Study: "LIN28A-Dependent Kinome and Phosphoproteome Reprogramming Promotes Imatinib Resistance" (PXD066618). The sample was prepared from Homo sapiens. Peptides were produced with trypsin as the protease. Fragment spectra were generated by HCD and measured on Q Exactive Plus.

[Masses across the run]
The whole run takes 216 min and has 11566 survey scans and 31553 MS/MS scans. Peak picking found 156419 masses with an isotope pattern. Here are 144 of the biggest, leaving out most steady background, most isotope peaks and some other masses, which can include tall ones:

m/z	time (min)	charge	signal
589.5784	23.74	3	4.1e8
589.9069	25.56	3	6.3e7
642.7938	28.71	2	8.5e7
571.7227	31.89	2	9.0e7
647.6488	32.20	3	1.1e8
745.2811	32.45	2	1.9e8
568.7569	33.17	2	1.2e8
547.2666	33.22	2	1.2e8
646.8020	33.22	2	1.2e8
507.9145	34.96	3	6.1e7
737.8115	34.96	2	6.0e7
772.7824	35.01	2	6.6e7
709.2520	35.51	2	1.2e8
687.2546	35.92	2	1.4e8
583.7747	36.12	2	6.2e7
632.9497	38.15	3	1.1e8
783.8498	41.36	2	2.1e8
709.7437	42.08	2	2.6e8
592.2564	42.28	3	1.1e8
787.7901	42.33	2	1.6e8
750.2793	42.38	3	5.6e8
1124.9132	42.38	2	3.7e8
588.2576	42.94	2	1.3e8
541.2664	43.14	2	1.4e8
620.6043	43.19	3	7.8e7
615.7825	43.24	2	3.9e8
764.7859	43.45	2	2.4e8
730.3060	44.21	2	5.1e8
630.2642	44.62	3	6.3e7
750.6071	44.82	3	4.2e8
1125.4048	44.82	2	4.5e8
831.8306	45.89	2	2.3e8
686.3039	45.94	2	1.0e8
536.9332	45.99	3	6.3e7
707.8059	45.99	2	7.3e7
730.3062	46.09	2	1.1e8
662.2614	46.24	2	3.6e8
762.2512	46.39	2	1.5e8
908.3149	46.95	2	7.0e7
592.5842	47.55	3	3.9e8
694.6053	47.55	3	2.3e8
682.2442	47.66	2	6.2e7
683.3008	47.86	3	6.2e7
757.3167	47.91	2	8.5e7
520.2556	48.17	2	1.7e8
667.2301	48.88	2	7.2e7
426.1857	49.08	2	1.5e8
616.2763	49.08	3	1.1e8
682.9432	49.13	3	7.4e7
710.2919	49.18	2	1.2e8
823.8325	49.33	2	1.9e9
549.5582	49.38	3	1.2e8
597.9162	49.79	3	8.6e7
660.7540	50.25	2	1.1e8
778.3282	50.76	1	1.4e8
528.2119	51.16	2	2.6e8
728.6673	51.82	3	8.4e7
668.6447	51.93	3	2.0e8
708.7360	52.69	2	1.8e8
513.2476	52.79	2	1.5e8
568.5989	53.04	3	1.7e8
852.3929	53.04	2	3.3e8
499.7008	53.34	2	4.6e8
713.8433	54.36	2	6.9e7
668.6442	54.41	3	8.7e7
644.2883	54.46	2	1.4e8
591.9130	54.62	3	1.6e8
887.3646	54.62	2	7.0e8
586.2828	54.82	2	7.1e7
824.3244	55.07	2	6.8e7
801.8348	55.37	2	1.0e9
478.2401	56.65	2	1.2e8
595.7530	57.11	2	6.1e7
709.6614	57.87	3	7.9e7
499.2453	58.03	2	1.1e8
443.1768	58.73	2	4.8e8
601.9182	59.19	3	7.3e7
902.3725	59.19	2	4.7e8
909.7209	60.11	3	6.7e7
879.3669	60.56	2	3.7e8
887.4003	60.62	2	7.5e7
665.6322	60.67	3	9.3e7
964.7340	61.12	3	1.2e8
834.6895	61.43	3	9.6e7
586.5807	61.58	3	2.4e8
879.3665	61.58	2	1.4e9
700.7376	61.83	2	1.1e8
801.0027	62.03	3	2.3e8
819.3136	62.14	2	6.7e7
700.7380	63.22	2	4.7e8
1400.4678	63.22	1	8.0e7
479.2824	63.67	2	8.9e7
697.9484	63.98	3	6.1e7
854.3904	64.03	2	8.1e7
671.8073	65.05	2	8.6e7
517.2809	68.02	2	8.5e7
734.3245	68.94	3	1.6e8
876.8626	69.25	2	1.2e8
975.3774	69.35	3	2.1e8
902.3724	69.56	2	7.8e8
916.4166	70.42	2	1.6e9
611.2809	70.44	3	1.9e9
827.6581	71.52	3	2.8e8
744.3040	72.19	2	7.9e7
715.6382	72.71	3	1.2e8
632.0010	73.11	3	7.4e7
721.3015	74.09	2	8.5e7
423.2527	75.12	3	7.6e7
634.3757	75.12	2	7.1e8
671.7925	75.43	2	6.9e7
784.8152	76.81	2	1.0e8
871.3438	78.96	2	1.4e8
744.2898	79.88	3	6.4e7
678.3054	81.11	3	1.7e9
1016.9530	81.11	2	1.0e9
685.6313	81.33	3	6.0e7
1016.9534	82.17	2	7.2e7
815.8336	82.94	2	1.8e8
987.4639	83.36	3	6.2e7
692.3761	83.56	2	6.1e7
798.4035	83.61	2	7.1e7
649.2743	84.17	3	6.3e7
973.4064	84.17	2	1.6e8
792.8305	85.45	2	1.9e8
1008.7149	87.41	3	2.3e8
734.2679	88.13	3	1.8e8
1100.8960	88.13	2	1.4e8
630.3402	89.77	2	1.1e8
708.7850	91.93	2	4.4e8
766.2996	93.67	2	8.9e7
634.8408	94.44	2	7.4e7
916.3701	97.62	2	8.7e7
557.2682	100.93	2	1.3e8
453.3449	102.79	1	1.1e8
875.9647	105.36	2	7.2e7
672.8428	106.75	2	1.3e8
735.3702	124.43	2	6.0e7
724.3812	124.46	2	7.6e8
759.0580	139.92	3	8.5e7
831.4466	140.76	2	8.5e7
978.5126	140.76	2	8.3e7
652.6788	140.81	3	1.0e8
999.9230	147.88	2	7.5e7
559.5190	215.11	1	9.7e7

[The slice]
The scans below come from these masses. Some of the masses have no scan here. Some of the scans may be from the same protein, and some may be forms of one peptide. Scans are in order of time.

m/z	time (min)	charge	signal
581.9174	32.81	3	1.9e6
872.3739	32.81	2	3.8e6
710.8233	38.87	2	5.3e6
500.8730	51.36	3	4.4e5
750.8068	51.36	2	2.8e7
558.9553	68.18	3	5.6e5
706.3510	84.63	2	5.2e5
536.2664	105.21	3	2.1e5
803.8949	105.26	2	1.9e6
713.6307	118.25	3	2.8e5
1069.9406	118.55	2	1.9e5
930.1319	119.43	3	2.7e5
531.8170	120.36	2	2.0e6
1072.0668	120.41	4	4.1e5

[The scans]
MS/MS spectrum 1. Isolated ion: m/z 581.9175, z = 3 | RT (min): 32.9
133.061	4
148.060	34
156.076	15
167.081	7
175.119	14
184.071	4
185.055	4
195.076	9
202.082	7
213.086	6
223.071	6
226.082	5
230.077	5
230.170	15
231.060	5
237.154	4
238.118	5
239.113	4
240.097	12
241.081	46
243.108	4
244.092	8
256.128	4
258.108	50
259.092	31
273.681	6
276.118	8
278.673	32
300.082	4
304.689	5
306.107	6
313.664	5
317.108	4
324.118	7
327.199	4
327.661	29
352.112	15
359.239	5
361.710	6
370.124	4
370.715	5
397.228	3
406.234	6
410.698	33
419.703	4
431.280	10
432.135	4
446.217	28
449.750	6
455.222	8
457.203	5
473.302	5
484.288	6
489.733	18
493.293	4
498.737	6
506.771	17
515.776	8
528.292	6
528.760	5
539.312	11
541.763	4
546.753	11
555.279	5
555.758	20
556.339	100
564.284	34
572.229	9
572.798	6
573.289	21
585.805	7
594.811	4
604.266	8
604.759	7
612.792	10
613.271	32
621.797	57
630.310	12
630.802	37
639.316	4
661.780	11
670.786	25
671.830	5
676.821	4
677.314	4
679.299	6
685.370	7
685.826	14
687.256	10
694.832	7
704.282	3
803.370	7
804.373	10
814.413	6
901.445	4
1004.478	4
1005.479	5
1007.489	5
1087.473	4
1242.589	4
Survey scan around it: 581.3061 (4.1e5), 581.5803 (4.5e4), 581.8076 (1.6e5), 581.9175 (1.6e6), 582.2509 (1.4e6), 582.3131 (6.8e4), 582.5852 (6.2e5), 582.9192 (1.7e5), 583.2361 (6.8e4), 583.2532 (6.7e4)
Candidate: (+229.16)-SRT(+79.97)PSASNDDQQE (prob. 98%)
Fragment annotation: 148.060 y1, 184.071 int(SN-18), 202.082 int(SN), 230.077 int(ND), 230.170 intact tag, 231.060 int(DD), 237.154 b2^2+, 238.118 int(PSA-18), 244.092 int(DQ), 256.128 int(PSA), 258.108 y2-18, 259.092 y2-17, 276.118 y2, 278.673 b3-98^2+, 317.108 int(SND), 327.199 b4-98^2+, 327.661 b3^2+, 370.715 b5-98^2+, 406.234 b6-98^2+, 410.698 b5-18^2+, 419.703 b5^2+, 432.135 int(SNDD), 446.217 b6-18^2+, 449.750 b7-98^2+, 455.222 b6^2+, 457.203 int(PSASN), 473.302 b2, 489.733 b7-18^2+, 498.737 b7^2+, 506.771 b8-98^2+, 546.753 b8-18^2+, 555.758 b8^2+, 556.339 b3-98, 564.284 b9-98^2+, 572.229 int(PSASND), 604.266 b9-18^2+, 604.759 b9-17^2+, 613.271 b9^2+, 621.797 b10-98^2+, 661.780 b10-18^2+, 670.786 b10^2+, 685.826 b11-98^2+, 1242.589 b10-98

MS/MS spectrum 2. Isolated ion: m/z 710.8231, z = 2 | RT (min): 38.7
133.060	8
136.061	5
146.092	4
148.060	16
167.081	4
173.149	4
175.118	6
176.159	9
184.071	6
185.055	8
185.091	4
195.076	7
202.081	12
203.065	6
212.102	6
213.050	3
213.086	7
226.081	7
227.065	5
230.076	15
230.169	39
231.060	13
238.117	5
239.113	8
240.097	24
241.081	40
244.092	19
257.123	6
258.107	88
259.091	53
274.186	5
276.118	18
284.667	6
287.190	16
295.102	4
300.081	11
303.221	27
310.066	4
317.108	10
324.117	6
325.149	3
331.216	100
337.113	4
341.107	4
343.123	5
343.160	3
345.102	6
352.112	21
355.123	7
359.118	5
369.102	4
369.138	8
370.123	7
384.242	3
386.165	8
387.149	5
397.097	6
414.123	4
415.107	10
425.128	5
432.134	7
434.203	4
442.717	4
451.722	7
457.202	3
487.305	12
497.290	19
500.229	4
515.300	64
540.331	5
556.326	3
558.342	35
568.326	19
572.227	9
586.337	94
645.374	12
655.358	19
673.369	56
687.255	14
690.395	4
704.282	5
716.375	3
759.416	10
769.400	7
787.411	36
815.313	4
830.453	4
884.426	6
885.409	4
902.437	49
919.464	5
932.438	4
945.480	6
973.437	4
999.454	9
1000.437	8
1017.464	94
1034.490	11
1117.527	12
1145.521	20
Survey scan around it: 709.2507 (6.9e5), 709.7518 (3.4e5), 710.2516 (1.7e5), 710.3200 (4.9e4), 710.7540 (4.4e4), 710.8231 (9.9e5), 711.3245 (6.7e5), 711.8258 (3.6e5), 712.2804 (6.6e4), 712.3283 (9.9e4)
Candidate: (+229.16)-TPSASNDDQQE (prob. 99%)
Fragment annotation: 148.060 y1, 167.081 int(PS-18), 184.071 int(SN-18), 185.091 int(PS), 202.081 int(SN), 203.065 int(DD-28), 230.076 int(ND), 230.169 intact tag, 231.060 int(DD), 244.092 int(DQ), 257.123 int(QQ), 258.107 y2-18, 259.091 y2-17, 276.118 y2, 303.221 a1, 317.108 int(SND), 331.216 b1, 343.160 int(PSAS), 345.102 int(NDD), 359.118 int(DDQ), 386.165 y3-18, 387.149 y3-17, 432.134 int(SNDD), 457.202 int(PSASN), 487.305 a3, 497.290 b3-18, 515.300 b3, 558.342 a4, 568.326 b4-18, 572.227 int(PSASND), 586.337 b4, 645.374 a5, 655.358 b5-18, 673.369 b5, 759.416 a6, 769.400 b6-18, 787.411 b6, 884.426 b7-18, 885.409 b7-17, 902.437 b7, 999.454 b8-18, 1000.437 b8-17, 1017.464 b8, 1117.527 a9, 1145.521 b9

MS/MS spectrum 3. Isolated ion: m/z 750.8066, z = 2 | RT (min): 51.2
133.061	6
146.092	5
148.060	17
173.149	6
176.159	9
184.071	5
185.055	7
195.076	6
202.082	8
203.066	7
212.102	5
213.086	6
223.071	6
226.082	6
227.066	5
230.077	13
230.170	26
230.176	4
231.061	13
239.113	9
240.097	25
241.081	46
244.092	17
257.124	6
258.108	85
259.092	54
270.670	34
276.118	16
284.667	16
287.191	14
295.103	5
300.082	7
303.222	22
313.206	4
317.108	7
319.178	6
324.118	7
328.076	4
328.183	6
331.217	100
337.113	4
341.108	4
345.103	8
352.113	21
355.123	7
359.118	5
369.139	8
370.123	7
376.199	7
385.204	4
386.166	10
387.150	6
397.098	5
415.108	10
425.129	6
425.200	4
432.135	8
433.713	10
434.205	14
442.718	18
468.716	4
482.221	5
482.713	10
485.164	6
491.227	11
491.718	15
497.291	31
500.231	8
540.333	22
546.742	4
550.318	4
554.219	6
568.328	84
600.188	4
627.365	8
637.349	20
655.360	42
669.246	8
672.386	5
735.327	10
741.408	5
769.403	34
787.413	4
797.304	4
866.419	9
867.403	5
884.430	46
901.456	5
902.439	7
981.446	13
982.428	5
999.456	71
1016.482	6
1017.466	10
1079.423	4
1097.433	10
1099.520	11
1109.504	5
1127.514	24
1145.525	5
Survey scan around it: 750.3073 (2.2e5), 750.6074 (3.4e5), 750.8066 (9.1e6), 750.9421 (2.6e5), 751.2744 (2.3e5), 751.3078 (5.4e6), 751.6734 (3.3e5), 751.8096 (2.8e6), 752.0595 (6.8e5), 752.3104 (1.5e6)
Compared with scan 2, this peptide measures about 79.97 Da heavier. Recurring here: scan 2's b1, y1 and y2. Moved by the same mass: that scan's b8 to 1097.433.
Candidate: (+229.16)-TPS(+79.97)ASNDDQQE (prob. 98%)
Fragment annotation: 148.060 y1, 184.071 int(SN-18), 202.082 int(SN), 203.066 int(DD-28), 230.077 int(ND), 230.170 intact tag, 231.061 int(DD), 244.092 int(DQ), 257.124 int(QQ), 258.108 y2-18, 259.092 y2-17, 276.118 y2, 303.222 a1, 317.108 int(SND), 331.217 b1, 345.103 int(NDD), 359.118 int(DDQ), 386.166 y3-18, 387.150 y3-17, 432.135 int(SNDD), 497.291 b3-98, 568.328 b4-98, 655.360 b5-98, 735.327 b5-18, 769.403 b6-98, 884.430 b7-98, 999.456 b8-98, 1079.423 b8-18, 1097.433 b8, 1127.514 b9-98

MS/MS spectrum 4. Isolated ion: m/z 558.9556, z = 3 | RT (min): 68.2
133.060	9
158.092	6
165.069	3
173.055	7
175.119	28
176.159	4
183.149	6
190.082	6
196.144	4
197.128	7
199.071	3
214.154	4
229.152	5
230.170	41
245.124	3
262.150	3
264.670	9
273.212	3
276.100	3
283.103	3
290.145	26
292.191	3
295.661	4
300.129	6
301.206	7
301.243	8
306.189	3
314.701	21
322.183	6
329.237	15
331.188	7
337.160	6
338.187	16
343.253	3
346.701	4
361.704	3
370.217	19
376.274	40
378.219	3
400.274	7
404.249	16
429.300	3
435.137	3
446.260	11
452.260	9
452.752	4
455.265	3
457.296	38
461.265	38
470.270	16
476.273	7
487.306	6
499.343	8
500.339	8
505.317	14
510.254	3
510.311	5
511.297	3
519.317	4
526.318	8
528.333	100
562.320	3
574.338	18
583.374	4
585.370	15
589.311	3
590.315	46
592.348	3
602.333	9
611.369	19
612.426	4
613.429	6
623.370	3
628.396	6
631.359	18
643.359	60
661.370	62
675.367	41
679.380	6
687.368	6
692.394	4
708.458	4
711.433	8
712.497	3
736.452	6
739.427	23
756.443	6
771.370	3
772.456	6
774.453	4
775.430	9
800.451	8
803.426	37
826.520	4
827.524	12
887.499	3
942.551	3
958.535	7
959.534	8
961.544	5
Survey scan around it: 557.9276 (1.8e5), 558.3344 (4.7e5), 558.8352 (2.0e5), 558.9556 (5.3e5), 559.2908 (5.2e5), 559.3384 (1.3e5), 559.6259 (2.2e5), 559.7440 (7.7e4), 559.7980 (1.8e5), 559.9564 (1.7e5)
Candidate: (+229.16)-VQAM(+15.99)QIS(+79.97)SEK(+229.16) (prob. 60%); alternatively (+229.16)-VQAM(+15.99)QISS(+79.97)EK(+229.16) (prob. 35%)
Fragment annotation (top candidate): 230.170 intact tag, 301.243 a1, 329.237 b1, 331.188 y4-98^2+, 376.274 y1, 429.300 a2, 457.296 b2, 487.306 y2-18, 500.339 a3, 505.317 y2, 528.333 b3, 574.338 y3-18, 592.348 y3, 611.369 b4-64, 661.370 y4-98, 675.367 b4, 739.427 b5-64, 774.453 y5-98, 775.430 a5, 803.426 b5

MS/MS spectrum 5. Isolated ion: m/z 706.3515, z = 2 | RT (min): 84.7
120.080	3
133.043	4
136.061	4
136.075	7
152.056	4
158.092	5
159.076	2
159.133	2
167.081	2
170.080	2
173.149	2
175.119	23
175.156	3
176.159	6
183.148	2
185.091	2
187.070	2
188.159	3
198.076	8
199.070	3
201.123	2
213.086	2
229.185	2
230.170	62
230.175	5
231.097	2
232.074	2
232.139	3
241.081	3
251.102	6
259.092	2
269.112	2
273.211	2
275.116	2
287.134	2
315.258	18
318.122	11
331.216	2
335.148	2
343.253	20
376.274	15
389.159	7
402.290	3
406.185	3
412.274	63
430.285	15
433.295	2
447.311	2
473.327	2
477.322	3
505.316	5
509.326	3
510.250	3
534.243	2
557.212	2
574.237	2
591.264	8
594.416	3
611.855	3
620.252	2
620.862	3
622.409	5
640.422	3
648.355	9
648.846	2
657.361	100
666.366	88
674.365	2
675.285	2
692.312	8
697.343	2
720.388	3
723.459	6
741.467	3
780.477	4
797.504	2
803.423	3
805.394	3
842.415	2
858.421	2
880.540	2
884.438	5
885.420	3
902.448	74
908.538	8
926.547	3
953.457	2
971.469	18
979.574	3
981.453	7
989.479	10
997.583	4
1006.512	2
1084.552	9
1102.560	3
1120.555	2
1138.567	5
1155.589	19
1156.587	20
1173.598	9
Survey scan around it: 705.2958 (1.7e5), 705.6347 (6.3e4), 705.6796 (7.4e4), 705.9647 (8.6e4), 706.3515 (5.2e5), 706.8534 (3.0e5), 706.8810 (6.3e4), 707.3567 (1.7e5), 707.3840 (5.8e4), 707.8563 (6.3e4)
Candidate: (+229.16)-LS(+79.97)PLTGQAC(+57.02)R (prob. 99%)
Fragment annotation: 133.043 imm(C(cam)), 158.092 y1-17, 159.076 int(TG), 175.119 y1, 230.170 intact tag, 232.074 int(AC(+57.02)), 287.134 int(TGQ), 315.258 a1, 318.122 y2-17, 335.148 y2, 343.253 b1, 389.159 y3-17, 406.185 y3, 412.274 b2-98, 509.326 b3-98, 510.250 b2, 534.243 y4, 574.237 y5-17, 591.264 y5, 622.409 b4-98, 657.361 p-98^2+, 675.285 y6-17, 692.312 y6, 697.343 p-18^2+, 720.388 b4, 723.459 b5-98, 780.477 b6-98, 803.423 b5-18, 805.394 y7, 884.438 y8-18, 885.420 y8-17, 902.448 y8, 908.538 b7-98, 971.469 y9-98, 979.574 b8-98, 989.479 b7-17, 1006.512 b7

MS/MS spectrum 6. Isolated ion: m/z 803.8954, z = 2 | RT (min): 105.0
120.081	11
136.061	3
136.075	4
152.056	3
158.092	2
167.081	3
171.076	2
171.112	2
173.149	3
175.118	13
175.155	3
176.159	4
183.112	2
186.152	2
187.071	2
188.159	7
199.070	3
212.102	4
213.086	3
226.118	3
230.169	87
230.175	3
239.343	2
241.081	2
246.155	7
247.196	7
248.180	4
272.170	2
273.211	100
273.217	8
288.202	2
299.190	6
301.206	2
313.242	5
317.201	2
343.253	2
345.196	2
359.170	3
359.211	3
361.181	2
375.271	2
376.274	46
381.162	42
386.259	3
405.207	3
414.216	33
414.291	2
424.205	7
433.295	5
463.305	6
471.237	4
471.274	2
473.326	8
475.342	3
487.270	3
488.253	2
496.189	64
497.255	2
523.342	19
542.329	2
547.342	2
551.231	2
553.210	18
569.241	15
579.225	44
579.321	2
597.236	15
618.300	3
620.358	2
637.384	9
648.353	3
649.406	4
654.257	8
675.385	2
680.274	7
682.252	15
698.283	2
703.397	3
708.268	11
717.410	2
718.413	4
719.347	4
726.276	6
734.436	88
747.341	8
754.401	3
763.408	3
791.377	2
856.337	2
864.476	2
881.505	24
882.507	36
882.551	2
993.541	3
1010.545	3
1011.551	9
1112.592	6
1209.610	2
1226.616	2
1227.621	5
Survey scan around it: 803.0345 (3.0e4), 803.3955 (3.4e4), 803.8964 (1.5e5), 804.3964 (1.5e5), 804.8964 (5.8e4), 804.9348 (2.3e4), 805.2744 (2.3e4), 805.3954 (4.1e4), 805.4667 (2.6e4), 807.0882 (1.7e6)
Candidate: (+229.16)-C(+47.98)DTEFPNFK(+229.16) (prob. 90%)
Fragment annotation: 120.081 imm(F), 212.102 int(PN), 230.169 intact tag, 359.170 int(FPN), 359.211 y4-17^2+, 376.274 y1, 381.162 b1, 496.189 b2, 523.342 y2, 569.241 a3, 579.225 b3-18, 597.236 b3, 620.358 y3-17, 637.384 y3, 698.283 a4, 708.268 b4-18, 717.410 y4-17, 726.276 b4, 734.436 y4, 864.476 y5-17, 881.505 y5, 1010.545 y6, 1226.616 y8

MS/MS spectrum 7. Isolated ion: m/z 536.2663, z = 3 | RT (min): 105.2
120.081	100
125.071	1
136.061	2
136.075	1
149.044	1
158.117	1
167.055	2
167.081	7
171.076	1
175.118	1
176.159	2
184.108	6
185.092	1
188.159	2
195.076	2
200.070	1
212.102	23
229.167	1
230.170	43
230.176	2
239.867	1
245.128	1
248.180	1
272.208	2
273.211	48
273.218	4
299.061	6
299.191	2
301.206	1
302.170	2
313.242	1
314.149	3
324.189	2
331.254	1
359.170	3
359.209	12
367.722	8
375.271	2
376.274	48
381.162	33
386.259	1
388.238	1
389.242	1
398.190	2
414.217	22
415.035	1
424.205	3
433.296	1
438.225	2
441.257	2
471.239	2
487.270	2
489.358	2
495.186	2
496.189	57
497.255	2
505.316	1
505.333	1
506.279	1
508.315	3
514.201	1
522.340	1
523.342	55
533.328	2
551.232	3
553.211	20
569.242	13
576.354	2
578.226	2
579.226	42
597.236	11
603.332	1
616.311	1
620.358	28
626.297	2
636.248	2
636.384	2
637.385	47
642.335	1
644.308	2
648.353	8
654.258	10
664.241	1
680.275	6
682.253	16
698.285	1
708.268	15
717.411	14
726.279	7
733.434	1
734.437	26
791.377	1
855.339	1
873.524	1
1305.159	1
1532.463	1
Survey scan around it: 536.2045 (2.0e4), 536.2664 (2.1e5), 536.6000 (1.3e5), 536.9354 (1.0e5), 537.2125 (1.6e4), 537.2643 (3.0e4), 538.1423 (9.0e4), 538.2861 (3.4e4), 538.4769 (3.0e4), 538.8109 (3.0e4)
Same neutral mass as scan 6, in a different charge state and at about the same time. Recurring here: that scan's b1, b2, b3, b4, y1, y2, y3 and y4.
Candidate: (+229.16)-C(+47.98)DTEFPNFK(+229.16) (prob. 90%)
Fragment annotation: 120.081 imm(F), 184.108 int(PN-28), 212.102 int(PN), 230.170 intact tag, 245.128 int(FP), 359.170 int(FPN), 359.209 y4-17^2+, 367.722 y4^2+, 376.274 y1, 381.162 b1, 441.257 y5^2+, 496.189 b2, 505.333 y2-18, 523.342 y2, 569.242 a3, 579.226 b3-18, 597.236 b3, 620.358 y3-17, 637.385 y3, 698.285 a4, 708.268 b4-18, 717.411 y4-17, 726.279 b4, 734.437 y4, 855.339 b5-18

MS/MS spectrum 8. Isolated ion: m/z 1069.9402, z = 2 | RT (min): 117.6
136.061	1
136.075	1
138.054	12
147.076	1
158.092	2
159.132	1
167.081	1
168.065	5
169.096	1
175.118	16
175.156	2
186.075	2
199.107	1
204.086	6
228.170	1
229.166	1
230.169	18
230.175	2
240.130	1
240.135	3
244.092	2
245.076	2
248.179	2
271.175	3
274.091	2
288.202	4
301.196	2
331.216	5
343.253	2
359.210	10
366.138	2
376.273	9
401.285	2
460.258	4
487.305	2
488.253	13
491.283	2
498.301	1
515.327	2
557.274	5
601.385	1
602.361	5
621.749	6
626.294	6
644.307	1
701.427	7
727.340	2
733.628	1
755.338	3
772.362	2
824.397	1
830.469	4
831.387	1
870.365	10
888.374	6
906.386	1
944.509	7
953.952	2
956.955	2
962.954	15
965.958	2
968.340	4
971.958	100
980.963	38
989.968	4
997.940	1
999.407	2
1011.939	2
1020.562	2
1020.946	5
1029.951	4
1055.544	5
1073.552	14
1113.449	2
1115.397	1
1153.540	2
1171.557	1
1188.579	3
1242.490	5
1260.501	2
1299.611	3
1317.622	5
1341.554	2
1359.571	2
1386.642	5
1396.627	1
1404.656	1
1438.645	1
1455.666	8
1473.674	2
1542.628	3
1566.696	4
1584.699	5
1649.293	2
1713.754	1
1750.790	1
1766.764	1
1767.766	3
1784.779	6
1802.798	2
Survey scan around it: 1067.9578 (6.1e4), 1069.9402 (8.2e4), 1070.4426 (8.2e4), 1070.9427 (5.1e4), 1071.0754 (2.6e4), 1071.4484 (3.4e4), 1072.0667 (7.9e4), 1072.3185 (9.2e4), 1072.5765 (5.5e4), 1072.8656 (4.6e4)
Candidate: (+229.16)-EES(+79.97)S(+79.97)EDENEVSNILR (prob. 99%)
Fragment annotation: 158.092 y1-17, 175.118 y1, 230.169 intact tag, 271.175 y2-17, 288.202 y2, 331.216 a1, 359.210 b1, 401.285 y3, 460.258 a2, 488.253 b2, 498.301 y4-17, 515.327 y4, 557.274 b3-98, 602.361 y5, 701.427 y6, 830.469 y7, 944.509 y8, 968.340 b6-98, 1020.946 p-98^2+, 1055.544 y9-18, 1073.552 y9, 1171.557 y10-17, 1188.579 y10, 1299.611 y11-18, 1317.622 y11, 1386.642 y12-98

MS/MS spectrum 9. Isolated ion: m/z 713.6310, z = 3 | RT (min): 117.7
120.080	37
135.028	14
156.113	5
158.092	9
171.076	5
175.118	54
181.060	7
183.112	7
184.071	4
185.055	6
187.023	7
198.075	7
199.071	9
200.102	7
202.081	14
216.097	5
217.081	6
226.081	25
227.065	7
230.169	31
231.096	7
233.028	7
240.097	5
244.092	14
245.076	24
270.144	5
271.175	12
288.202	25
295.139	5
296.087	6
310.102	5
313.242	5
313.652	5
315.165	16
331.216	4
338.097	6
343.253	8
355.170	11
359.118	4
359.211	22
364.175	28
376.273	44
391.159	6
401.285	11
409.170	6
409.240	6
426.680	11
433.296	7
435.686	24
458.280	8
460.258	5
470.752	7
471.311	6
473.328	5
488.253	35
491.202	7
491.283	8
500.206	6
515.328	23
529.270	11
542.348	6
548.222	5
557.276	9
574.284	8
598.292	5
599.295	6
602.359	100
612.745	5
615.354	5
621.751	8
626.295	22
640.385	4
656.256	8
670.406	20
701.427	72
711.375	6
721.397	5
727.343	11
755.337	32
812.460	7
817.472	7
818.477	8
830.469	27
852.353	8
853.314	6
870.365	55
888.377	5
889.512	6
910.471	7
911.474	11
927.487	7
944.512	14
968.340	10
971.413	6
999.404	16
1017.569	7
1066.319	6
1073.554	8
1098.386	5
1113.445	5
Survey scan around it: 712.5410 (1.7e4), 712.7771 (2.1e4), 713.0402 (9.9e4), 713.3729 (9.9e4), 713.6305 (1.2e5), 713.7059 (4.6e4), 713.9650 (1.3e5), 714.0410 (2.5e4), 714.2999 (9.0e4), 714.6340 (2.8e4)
Same neutral mass as scan 8, at another charge and at about the same time. Recurring here: scan 8's y2, y3, y4, y5, y6, y7, y8 and y9.
Candidate: (+229.16)-EES(+79.97)S(+79.97)EDENEVSNILR (prob. 99%)
Fragment annotation: 158.092 y1-17, 175.118 y1, 230.169 intact tag, 271.175 y2-17, 288.202 y2, 315.165 int(SNI), 331.216 a1, 359.118 int(DEN), 359.211 b1, 401.285 y3, 460.258 a2, 488.253 b2, 515.328 y4, 557.276 b3-98, 602.359 y5, 701.427 y6, 812.460 y7-18, 830.469 y7, 853.314 b5-98, 927.487 y8-17, 944.512 y8, 968.340 b6-98, 1066.319 b6, 1073.554 y9

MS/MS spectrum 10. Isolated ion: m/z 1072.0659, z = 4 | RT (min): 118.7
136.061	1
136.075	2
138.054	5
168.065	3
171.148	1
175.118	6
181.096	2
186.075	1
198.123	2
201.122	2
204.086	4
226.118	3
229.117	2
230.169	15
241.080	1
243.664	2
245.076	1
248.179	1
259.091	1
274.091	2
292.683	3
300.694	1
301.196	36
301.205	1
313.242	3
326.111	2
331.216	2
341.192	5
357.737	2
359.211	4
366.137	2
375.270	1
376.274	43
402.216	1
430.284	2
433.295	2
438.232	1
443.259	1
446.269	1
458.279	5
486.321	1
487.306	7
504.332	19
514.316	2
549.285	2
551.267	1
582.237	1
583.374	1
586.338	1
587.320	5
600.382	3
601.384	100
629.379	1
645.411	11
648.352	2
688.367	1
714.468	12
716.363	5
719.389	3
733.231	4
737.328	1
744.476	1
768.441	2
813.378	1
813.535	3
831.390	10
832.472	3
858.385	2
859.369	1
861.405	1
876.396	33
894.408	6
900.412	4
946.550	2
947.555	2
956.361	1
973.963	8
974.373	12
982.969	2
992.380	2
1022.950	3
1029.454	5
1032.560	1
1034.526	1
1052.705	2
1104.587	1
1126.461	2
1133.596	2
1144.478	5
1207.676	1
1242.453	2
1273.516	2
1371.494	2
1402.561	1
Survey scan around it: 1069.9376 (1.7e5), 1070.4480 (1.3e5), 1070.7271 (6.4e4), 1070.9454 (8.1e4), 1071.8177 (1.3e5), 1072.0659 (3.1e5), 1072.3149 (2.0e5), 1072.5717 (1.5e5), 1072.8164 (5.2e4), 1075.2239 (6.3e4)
Candidate: no peptide assigned

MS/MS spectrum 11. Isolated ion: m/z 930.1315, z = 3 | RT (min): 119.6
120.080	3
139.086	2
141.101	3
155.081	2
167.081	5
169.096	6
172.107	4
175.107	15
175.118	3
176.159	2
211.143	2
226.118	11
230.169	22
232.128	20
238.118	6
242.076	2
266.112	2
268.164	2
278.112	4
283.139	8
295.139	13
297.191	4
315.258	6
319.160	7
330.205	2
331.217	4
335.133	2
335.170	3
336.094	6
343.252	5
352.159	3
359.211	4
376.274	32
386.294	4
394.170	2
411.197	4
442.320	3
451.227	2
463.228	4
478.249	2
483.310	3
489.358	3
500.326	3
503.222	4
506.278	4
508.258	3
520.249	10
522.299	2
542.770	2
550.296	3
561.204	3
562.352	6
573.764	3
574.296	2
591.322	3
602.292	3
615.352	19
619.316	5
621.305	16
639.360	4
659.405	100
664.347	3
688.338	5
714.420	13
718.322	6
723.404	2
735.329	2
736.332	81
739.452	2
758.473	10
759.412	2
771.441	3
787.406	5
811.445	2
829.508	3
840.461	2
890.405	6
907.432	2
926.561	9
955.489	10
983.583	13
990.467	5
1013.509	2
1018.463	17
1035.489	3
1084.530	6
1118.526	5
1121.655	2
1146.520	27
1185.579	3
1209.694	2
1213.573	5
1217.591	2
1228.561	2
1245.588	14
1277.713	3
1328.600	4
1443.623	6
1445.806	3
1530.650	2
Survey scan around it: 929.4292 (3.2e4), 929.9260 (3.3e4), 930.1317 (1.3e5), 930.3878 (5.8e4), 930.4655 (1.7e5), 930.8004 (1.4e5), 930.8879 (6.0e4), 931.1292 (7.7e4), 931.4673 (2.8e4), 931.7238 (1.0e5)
Candidate: (+229.16)-EFDDPGQQVPAS(+79.97)PQGPAVPWK(+229.16) (prob. 99%)
Fragment annotation: 120.080 imm(F), 141.101 int(PA-28), 155.081 int(PG), 169.096 int(PA), 226.118 int(PQ), 230.169 intact tag, 268.164 int(VPA), 283.139 int(PGQ), 330.205 y3^2+, 331.217 a1, 336.094 int(PAS(+79.97)), 359.211 b1, 376.274 y1, 411.197 int(PGQQ), 451.227 int(PQGPA), 506.278 b2, 550.296 int(PQGPAV), 561.204 int(PAS(+79.97)PQ), 562.352 y2, 621.305 b3, 639.360 y10-98^2+, 659.405 y3, 718.322 b4-18, 723.404 y12-98^2+, 736.332 b4, 758.473 y4, 829.508 y5, 890.405 b6, 926.561 y6, 983.583 y7, 990.467 a7, 1018.463 b7, 1084.530 y18^2+, 1118.526 a8, 1146.520 b8, 1217.591 a9, 1228.561 b9-17, 1245.588 b9, 1277.713 y10-98, 1445.806 y12-98

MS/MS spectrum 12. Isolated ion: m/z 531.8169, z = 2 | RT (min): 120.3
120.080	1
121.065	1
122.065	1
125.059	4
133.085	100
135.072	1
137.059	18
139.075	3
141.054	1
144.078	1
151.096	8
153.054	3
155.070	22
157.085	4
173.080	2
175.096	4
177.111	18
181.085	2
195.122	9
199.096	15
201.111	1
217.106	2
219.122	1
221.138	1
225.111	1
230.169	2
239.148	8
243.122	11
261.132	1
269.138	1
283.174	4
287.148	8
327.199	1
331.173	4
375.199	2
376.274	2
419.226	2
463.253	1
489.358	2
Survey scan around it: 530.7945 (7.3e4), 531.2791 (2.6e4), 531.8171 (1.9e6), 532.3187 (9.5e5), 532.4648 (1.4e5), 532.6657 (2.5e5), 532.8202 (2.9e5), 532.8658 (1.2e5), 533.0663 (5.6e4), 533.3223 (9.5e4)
Candidate: unidentified

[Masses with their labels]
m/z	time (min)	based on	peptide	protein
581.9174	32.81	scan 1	(+229.16)-SRT(+79.97)PSASNDDQQE	SGTA
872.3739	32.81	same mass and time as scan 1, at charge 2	(+229.16)-SRT(+79.97)PSASNDDQQE	SGTA
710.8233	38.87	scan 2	(+229.16)-TPSASNDDQQE	SGTA
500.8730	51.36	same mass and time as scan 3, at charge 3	(+229.16)-TPS(+79.97)ASNDDQQE	SGTA
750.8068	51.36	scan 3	(+229.16)-TPS(+79.97)ASNDDQQE	SGTA
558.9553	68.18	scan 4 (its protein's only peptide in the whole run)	(+229.16)-VQAM(+15.99)QIS(+79.97)SEK(+229.16) (site uncertain)	CDV3 (rests on one peptide)
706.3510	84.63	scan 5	(+229.16)-LS(+79.97)PLTGQAC(+57.02)R	AKAP11
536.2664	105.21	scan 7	(+229.16)-C(+47.98)DTEFPNFK(+229.16)	RPA1
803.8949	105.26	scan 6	(+229.16)-C(+47.98)DTEFPNFK(+229.16)	RPA1
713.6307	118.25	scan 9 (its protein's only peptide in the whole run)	(+229.16)-EES(+79.97)S(+79.97)EDENEVSNILR	OTUD4 (rests on one peptide)
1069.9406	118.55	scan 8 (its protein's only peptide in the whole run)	(+229.16)-EES(+79.97)S(+79.97)EDENEVSNILR	OTUD4 (rests on one peptide)
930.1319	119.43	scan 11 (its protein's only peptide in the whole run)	(+229.16)-EFDDPGQQVPAS(+79.97)PQGPAVPWK(+229.16)	ZNF397 (rests on one peptide)
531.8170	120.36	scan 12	not assigned	-
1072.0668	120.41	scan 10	not assigned	-

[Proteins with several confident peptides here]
- Scans 1, 2 and 3: 2 peptides of Small glutamine-rich tetratricopeptide repeat-containing protein alpha (SGTA, O43765). These scans cover residues 301-313 of its 313 residues.